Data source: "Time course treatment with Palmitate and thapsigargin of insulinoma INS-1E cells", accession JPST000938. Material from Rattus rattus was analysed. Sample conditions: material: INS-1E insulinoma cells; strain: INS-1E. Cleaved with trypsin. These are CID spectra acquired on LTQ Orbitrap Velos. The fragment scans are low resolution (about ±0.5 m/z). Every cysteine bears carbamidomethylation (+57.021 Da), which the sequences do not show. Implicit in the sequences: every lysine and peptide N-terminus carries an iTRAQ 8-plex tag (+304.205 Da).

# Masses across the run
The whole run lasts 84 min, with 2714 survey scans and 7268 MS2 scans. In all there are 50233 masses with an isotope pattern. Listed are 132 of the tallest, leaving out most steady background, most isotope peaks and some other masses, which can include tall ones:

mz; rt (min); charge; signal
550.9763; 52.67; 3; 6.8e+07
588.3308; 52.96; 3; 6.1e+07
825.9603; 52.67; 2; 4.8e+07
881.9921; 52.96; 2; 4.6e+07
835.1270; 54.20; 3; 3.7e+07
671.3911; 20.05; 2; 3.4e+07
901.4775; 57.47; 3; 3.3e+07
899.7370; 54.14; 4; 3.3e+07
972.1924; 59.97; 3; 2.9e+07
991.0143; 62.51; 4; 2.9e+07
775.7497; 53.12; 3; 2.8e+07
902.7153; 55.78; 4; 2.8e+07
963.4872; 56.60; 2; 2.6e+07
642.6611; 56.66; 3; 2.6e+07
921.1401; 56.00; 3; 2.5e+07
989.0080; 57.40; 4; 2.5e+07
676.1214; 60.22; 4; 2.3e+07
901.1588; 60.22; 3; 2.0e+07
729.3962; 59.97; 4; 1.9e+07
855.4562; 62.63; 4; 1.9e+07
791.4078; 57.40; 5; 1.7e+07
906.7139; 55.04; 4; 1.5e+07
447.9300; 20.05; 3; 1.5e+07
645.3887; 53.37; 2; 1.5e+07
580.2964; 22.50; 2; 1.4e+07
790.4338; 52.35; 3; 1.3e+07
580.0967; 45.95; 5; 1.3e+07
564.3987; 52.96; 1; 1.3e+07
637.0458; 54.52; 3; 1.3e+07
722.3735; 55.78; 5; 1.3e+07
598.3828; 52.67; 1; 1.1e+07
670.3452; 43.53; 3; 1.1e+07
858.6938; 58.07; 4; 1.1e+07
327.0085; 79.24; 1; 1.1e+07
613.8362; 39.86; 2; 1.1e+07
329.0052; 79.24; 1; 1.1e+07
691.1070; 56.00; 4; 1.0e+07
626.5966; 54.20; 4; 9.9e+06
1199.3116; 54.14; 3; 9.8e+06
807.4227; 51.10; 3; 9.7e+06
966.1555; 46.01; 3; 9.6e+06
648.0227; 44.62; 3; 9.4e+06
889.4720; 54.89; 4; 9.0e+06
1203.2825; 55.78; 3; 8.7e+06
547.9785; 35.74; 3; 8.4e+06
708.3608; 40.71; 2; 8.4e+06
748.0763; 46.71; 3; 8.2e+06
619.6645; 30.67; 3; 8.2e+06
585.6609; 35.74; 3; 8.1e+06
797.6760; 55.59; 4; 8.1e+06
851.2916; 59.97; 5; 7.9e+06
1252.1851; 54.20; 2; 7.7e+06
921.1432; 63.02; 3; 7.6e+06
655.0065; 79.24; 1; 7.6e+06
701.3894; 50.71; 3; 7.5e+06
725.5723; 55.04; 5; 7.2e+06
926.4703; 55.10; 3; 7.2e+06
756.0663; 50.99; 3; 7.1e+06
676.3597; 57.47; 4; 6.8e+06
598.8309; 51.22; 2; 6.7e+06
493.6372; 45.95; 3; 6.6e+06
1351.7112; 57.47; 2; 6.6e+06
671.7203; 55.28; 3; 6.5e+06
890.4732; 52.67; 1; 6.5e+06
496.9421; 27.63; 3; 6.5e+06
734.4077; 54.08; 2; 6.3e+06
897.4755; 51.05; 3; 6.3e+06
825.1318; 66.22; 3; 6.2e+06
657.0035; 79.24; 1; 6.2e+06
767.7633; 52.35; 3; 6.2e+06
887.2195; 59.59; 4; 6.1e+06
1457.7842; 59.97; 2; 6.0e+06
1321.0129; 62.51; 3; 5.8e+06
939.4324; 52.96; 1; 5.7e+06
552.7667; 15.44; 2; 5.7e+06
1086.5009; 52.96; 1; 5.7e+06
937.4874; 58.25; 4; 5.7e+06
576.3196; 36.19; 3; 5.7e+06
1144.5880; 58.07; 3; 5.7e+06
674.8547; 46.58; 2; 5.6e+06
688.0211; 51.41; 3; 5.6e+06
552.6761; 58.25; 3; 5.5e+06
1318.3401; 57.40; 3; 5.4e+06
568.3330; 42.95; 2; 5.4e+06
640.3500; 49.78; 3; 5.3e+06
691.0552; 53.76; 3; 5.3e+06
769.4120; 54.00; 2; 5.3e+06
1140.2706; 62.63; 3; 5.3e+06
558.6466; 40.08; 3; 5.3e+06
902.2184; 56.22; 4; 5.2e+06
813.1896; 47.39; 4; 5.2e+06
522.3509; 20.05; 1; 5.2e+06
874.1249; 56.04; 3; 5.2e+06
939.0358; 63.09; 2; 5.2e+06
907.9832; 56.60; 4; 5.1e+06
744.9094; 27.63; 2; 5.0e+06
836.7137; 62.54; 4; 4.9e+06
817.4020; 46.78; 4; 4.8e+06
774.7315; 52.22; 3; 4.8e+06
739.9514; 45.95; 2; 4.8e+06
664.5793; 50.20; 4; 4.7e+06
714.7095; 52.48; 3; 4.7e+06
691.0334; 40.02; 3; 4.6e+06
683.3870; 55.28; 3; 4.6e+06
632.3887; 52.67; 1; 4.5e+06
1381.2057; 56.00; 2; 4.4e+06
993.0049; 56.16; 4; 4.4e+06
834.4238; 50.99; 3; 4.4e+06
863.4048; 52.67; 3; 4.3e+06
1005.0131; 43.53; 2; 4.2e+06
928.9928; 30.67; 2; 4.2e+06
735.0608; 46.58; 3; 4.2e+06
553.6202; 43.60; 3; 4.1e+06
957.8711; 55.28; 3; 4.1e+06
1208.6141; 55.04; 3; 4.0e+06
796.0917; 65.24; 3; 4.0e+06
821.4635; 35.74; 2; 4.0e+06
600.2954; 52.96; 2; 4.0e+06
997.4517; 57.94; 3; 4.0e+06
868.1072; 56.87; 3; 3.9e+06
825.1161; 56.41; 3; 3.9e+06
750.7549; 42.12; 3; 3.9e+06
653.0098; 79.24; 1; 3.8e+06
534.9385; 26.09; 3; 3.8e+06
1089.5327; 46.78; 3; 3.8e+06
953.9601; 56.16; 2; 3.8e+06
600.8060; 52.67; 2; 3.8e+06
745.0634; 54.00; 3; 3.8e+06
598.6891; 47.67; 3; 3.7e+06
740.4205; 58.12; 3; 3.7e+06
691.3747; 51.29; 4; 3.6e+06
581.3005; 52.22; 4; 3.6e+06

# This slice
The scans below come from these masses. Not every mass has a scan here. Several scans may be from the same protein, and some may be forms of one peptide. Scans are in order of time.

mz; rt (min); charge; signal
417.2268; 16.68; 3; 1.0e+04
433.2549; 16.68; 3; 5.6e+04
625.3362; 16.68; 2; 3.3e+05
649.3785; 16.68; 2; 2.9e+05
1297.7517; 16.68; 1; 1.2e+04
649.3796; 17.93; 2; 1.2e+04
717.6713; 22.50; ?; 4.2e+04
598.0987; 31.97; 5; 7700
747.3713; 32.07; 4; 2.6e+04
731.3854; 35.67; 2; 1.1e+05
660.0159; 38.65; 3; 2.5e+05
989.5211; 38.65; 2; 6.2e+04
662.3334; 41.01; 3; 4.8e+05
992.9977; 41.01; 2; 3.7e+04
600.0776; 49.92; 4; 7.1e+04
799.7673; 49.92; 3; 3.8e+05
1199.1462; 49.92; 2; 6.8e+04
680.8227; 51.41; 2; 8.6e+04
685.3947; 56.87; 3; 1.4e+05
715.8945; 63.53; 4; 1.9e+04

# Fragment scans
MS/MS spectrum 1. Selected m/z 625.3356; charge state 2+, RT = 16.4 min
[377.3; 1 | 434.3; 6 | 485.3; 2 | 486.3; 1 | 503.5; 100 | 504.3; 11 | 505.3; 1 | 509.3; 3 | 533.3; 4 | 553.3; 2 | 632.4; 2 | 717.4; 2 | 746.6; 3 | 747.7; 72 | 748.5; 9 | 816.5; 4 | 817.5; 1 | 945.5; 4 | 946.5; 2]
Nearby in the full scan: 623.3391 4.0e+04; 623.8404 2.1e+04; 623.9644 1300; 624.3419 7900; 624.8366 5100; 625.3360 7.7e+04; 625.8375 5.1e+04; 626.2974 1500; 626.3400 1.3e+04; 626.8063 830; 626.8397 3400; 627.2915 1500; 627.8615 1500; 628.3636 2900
Fragment ions:
503.5,y5
816.5,y8 +VVD
434.3,b1 +E
533.3,b2 +V
632.4,b3 +V
747.7,b4 +D
485.3,y5-18
748.5,b4+i
817.5,y8+i
Top hit: EVVDPSSGR
How sure: very strong, 99%
From: WASH complex subunit 1 (Washc1, B2RYF7, Rattus norvegicus)

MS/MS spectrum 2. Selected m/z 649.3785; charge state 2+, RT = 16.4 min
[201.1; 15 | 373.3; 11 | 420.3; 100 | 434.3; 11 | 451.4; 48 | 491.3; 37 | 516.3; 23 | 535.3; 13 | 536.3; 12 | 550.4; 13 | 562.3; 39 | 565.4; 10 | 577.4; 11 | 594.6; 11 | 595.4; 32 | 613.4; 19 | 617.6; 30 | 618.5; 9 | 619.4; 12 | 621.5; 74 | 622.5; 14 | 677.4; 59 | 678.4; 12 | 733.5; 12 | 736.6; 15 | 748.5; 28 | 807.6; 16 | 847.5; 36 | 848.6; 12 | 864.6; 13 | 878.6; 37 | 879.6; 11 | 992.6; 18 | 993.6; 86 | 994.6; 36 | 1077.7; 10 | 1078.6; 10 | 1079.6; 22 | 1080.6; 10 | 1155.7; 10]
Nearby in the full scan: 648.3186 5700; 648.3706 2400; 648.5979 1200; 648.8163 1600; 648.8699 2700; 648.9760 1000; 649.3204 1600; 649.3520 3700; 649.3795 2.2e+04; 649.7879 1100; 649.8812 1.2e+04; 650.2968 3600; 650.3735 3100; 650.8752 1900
Fragment ions:
451.4,y1 +K
550.4,y2 +V
621.5,y3 +A
736.6,y4 +D
807.6,y5 +A
878.6,y6 +A
420.3,b1 +D
491.3,b2 +A
562.3,b3 +A
677.4,b4 +D
748.5,b5 +A
847.5,b6 +V
434.3,y1-17
622.5,y3+i
678.4,b4+i
848.6,b6+i
879.6,y6+i
Top hit: DAADAVK
How sure: very strong, 99%
From: Calcium/calmodulin-dependent protein kinase type IV (Camk4, P13234, Rattus norvegicus)

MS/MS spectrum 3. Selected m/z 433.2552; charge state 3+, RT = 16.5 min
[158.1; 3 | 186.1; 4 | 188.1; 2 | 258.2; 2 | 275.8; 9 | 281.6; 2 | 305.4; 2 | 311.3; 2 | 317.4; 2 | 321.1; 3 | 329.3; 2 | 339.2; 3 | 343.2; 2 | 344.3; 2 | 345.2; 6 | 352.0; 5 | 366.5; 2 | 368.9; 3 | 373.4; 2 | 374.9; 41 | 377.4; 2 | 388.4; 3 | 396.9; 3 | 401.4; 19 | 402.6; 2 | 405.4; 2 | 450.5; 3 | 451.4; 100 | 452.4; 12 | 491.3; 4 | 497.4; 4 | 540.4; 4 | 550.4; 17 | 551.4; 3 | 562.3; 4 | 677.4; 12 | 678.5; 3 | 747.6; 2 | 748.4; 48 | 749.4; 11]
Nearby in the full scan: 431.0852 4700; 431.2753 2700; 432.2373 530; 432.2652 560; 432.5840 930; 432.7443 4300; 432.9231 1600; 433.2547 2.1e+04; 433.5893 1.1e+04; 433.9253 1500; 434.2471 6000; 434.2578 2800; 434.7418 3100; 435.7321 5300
The same neutral mass as scan 2, in a different charge state and at about the same time. Recurring here: scan 2's b2, b3, b4, b5, y1 and y2.
Fragment ions:
451.4,y1 +K
550.4,y2 +V
275.8,y2^2
311.3,y3^2 +A
368.9,y4^2 +D
491.3,b2 +DA
562.3,b3 +A
677.4,b4 +D
339.2,b4^2
748.4,b5 +A
374.9,b5^2
452.4,y1+i
551.4,y2+i
678.5,b4+i
749.4,b5+i
Top hit: DAADAVK
How sure: very strong, 99%
From: Calcium/calmodulin-dependent protein kinase type IV (Camk4, P13234, Rattus norvegicus)

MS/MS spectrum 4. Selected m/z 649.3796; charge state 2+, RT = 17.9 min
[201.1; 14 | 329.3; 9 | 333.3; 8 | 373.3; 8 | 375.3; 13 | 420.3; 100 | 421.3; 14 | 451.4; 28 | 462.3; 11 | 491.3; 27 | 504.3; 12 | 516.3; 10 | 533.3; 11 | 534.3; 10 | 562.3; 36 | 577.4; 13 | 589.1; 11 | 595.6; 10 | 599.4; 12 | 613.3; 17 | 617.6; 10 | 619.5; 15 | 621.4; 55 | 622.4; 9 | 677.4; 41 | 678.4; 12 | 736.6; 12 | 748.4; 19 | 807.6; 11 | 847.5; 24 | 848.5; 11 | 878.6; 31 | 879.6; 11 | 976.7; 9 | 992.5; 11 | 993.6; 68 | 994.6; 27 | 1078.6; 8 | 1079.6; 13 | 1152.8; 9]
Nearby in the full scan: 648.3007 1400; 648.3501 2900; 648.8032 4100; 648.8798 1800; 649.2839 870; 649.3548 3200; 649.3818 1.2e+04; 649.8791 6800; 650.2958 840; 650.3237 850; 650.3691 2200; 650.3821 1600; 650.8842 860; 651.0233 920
The same neutral mass as scan 3, at another charge. The peaks in common include scan 3's b2, b3, b4, b5 and y1.
Fragment ions:
451.4,y1 +K
621.4,y3 +AV
736.6,y4 +D
807.6,y5 +A
878.6,y6 +A
420.3,b1 +D
491.3,b2 +A
562.3,b3 +A
677.4,b4 +D
748.4,b5 +A
847.5,b6 +V
533.3,y2-17
421.3,b1+i
622.4,y3+i
678.4,b4+i
848.5,b6+i
879.6,y6+i
Top hit: DAADAVK
How sure: very strong, 99%
From: Calcium/calmodulin-dependent protein kinase type IV (Camk4, P13234, Rattus norvegicus)

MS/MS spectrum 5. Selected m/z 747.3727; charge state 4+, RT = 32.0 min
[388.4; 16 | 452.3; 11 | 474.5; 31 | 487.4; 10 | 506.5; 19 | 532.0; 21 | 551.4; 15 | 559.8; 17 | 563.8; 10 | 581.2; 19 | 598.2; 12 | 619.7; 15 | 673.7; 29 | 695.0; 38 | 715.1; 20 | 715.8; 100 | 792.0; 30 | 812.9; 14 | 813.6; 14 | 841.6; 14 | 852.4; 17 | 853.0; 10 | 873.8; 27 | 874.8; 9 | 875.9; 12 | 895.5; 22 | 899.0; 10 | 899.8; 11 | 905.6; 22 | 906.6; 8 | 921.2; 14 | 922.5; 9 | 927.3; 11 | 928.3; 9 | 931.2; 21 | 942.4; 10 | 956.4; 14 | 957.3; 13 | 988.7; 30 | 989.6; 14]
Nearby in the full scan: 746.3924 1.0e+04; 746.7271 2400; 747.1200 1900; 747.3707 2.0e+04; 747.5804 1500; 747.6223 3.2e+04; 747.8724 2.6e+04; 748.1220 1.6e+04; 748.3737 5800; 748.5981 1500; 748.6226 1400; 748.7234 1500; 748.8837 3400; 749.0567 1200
Fragment ions:
506.5,y5^2
581.2,y11^3
695.0,y14^3 +PED
812.9,y17^3 +PQE
452.3,b1 +M(ox)
551.4,b2 +V
905.6,b5 +PQE
873.8,b12^2
931.2,b13^2 +D
988.7,b14^2 +D
906.6,b5+i
Top hit: M(ox)VPQEPEDRLETDDQEM(ox)KR
How sure: strong, 90%
From: Calcium/calmodulin-dependent protein kinase type IV (Camk4, P13234, Rattus norvegicus)

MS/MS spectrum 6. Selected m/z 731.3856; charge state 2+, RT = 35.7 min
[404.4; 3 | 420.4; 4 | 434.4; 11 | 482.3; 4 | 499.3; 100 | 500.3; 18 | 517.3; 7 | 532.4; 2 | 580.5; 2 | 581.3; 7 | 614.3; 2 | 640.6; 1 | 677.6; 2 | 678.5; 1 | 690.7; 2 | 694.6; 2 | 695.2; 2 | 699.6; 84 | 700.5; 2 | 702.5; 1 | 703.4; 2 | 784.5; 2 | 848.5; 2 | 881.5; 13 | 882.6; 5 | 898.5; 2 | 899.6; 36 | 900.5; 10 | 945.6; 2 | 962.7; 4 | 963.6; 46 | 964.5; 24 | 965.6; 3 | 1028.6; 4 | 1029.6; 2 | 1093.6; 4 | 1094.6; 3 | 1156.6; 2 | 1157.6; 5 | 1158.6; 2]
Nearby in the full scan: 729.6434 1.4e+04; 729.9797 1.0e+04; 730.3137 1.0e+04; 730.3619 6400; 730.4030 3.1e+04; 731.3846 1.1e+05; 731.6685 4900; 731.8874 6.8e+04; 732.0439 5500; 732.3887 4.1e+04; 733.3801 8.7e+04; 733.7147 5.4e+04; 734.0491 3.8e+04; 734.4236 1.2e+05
Fragment ions:
499.3,y4
784.5,y7 +GLD
881.5,y8 +P
1028.6,y9 +M(ox)
434.4,b1 +E
581.3,b2 +M(ox)
848.5,b5 +PGL
963.6,b6 +D
482.3,y4-17
1156.6,b8-18
1157.6,b8-17
500.3,y4+i
882.6,y8+i
964.5,b6+i
1029.6,y9+i
1158.6,b8-17+i
Top hit: EM(ox)PGLDPNLR
How sure: very strong, 99%
From: S1 RNA-binding domain-containing protein 1 (Srbd1, D4A9B0, Rattus norvegicus)

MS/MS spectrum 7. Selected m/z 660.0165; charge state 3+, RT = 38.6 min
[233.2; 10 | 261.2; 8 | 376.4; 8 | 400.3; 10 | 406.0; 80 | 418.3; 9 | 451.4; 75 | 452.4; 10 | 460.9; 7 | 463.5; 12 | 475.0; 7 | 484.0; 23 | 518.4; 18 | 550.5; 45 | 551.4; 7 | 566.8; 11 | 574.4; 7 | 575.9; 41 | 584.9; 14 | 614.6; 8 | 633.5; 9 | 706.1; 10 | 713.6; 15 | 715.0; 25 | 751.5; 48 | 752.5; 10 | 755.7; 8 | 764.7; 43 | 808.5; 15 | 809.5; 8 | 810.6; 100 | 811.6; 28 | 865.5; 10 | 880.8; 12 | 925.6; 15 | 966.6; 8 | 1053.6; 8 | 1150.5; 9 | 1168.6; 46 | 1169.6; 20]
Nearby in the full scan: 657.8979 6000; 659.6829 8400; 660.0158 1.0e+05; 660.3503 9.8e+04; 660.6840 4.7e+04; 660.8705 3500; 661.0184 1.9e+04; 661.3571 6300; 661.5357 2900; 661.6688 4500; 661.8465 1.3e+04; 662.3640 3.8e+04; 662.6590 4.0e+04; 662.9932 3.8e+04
Fragment ions:
451.4,y1 +K
550.5,y2 +V
713.6,y3 +Y
810.6,y4 +P
406.0,y4^2
925.6,y5 +D
463.5,y5^2
614.6,y9^2
376.4,b1 +A
751.5,b4 +M(ox)DI
808.5,b5 +G
865.5,b6 +G
966.6,b7 +T
484.0,b7^2
1053.6,b8 +S
1168.6,b9 +D
584.9,b9^2
633.5,b10^2 +P
715.0,b11^2 +Y
764.7,b12^2 +V
475.0,b7-18^2
518.4,b8-18^2
575.9,b9-18^2
706.1,b11-18^2
755.7,b12-18^2
452.4,y1+i
551.4,y2+i
752.5,b4+i
809.5,b5+i
811.6,y4+i
1169.6,b9+i
Top hit: AM(ox)DIGGTSDPYVK
How sure: very strong, 99%
From: Synaptotagmin-7 (Syt7, Q62747, Rattus norvegicus)

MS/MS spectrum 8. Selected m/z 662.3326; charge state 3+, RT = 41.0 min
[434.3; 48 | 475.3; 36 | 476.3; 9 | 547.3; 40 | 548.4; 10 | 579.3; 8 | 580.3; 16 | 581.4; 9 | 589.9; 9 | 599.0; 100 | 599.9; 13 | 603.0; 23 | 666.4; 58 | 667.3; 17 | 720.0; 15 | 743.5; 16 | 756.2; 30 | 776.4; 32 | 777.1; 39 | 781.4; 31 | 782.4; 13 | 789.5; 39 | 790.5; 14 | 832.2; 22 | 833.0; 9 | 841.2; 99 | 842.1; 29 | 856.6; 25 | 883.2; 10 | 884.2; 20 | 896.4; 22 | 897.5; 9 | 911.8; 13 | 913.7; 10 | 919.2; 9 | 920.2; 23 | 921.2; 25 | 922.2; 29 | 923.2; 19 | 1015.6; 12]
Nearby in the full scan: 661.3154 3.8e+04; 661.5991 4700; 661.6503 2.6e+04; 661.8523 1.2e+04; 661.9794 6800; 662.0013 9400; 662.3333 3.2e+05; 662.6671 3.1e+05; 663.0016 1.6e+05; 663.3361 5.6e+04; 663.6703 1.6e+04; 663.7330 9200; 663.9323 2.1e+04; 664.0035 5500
Fragment ions:
579.3,y4
666.4,y5 +S
781.4,y6 +D
896.4,y7 +D
599.0,y10^2 +GSR
720.0,y12^2 +IE
776.4,y13^2 +L
434.3,b1 +E
547.3,b2 +L
789.5,b4 +IE
603.0,b8^2
856.6,b12^2
475.3,y3-17
476.3,y3-17+i
548.4,b2+i
667.3,y5+i
782.4,y6+i
790.5,b4+i
897.5,y7+i
Top hit: ELIEGSRDDSSW(diox)VR
How sure: strong, 85%
From: Dystonin (Dst, A0A8I5ZQD4, Rattus norvegicus)

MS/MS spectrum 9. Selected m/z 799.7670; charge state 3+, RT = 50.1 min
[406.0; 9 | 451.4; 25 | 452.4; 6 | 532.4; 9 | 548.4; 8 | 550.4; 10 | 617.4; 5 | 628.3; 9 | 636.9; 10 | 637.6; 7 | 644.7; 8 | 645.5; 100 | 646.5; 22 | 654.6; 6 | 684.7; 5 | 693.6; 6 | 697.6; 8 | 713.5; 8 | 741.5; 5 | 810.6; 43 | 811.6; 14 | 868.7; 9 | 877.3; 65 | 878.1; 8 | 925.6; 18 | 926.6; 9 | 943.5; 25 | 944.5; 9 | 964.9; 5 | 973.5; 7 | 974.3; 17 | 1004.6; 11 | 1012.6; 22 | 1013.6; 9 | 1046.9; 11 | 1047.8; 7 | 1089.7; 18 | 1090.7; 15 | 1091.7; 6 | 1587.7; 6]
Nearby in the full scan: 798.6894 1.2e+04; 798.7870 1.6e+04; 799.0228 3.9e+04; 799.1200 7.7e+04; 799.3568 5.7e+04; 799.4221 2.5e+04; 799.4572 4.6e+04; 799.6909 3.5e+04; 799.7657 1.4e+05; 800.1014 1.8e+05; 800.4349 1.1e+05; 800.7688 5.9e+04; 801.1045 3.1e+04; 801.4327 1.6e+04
Fragment ions:
451.4,y1 +K
550.4,y2 +V
713.5,y3 +Y
810.6,y4 +P
406.0,y4^2
925.6,y5 +D
1012.6,y6 +S
697.6,y10^2
877.3,y13^2 +PM(ox)D
532.4,b2 +NL
645.5,b3 +I
1004.6,b6 +PM(ox)D
636.9,b9^2 +PNG
693.6,b10^2 +L
974.3,b15^2
684.7,b10-18^2
964.9,b15-18^2
617.4,a3
452.4,y1+i
646.5,b3+i
811.6,y4+i
926.6,y5+i
1013.6,y6+i
Top hit: NLIPM(ox)DPNGLSDPYVK
How sure: very strong, 99%
From: Protein kinase C alpha type (Prkca, P05696, Rattus norvegicus) (or a close relative)

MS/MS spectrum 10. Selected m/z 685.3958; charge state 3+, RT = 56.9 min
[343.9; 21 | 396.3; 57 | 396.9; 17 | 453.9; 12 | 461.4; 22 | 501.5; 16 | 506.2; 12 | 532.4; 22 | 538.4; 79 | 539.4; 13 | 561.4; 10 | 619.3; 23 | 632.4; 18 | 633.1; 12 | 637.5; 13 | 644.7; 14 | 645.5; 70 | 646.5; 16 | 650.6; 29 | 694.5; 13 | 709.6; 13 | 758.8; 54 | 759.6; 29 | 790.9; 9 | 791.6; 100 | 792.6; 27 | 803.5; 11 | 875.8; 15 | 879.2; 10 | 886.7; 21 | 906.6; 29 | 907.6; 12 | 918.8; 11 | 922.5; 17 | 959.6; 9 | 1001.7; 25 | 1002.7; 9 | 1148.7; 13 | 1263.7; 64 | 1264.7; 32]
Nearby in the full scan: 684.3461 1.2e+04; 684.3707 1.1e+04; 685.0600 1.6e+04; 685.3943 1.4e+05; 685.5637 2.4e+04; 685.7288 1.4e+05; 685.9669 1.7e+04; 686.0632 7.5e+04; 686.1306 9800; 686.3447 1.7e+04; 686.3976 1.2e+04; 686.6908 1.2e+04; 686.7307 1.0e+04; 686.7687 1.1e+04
Fragment ions:
538.4,y2 +KS
637.5,y3 +V
694.5,y4 +G
791.6,y5 +P
396.3,y5^2
906.6,y6 +D
453.9,y6^2
461.4,b2 +GV
532.4,b3 +A
645.5,b4 +I
886.7,b6 +LQ
1001.7,b7 +D
501.5,b7^2
1148.7,b8 +F
1263.7,b9 +D
632.4,b9^2
709.6,b11^2 +PG
758.8,b12^2 or b5
539.4,y2+i
646.5,b4+i
792.6,y5+i
907.6,y6+i
1002.7,b7+i
1264.7,b9+i
Top hit: GVAILQDFDPGVKS
How sure: very strong, 99%
From: Ankyrin repeat domain-containing protein 16 (Ankrd16, Q499M5, Rattus norvegicus)

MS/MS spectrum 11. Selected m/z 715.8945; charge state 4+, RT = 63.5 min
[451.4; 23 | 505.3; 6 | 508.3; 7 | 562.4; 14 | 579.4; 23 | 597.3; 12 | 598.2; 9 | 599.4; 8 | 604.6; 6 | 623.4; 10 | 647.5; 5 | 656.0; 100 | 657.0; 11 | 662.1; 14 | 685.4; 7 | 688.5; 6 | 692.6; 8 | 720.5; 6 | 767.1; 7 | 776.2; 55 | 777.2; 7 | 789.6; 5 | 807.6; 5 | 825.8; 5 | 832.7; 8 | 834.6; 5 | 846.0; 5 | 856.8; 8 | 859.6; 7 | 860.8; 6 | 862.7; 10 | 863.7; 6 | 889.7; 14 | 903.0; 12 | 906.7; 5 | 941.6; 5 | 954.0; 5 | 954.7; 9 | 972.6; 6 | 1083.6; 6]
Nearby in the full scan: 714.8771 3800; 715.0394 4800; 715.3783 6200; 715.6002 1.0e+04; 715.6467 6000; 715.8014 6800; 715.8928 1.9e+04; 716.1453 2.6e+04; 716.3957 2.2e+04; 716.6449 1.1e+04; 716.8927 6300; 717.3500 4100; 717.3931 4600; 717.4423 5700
Fragment ions:
451.4,y1 +K
579.4,y2 +Q
692.6,y3 +I
862.7,y5 +GL
662.1,y9^2
776.2,y11^2 +LD
832.7,y12^2 +L
889.7,y13^2 +N
505.3,b2 +SL
720.5,b4 +SQ
807.6,b5 +S
1083.6,b7 +FE
656.0,b9^2 +NL
834.6,b12^2 +LDE
562.4,y2-17
789.6,b5-18
863.7,y5+i
Top hit: SLSQSFENLLDEPAYGLIQK
How sure: very strong, 99%
From: TBC1 domain family member 15 (Tbc1d15, A6IGK4, Rattus norvegicus)

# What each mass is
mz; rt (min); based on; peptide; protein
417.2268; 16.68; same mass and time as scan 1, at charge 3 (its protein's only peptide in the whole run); EVVDPSSGR; Washc1 (rests on one peptide)
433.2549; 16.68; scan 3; DAADAVK; Camk4
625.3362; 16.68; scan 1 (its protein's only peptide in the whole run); EVVDPSSGR; Washc1 (rests on one peptide)
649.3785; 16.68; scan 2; DAADAVK; Camk4
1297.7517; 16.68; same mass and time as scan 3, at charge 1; DAADAVK; Camk4
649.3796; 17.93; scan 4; DAADAVK; Camk4
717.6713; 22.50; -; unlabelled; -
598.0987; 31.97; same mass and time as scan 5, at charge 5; M(ox)VPQEPEDRLETDDQEM(ox)KR; Camk4
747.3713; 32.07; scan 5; M(ox)VPQEPEDRLETDDQEM(ox)KR; Camk4
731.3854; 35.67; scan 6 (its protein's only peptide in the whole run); EM(ox)PGLDPNLR; Srbd1 (rests on one peptide)
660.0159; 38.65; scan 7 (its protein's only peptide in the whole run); AM(ox)DIGGTSDPYVK; Syt7 (rests on one peptide)
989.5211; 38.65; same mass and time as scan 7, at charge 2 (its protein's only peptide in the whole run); AM(ox)DIGGTSDPYVK; Syt7 (rests on one peptide)
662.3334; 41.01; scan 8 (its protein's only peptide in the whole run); ELIEGSRDDSSW(diox)VR; Dst (rests on one peptide)
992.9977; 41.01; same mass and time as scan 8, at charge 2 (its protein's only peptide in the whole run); ELIEGSRDDSSW(diox)VR; Dst (rests on one peptide)
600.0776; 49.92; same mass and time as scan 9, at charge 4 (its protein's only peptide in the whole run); NLIPM(ox)DPNGLSDPYVK; Prkca (or a close relative) (rests on one peptide)
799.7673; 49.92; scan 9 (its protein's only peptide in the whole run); NLIPM(ox)DPNGLSDPYVK; Prkca (or a close relative) (rests on one peptide)
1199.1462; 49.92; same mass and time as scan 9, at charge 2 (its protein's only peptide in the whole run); NLIPM(ox)DPNGLSDPYVK; Prkca (or a close relative) (rests on one peptide)
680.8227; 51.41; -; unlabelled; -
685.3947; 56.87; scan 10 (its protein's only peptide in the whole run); GVAILQDFDPGVKS; Ankrd16 (rests on one peptide)
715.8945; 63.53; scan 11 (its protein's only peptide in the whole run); SLSQSFENLLDEPAYGLIQK; Tbc1d15 (rests on one peptide)

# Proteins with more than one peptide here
- Scans 2, 3, 4 and 5: 2 peptides of Calcium/calmodulin-dependent protein kinase type IV (Camk4, P13234, Rattus norvegicus). These scans cover residues 136-142 and 417-435 of its 474 residues.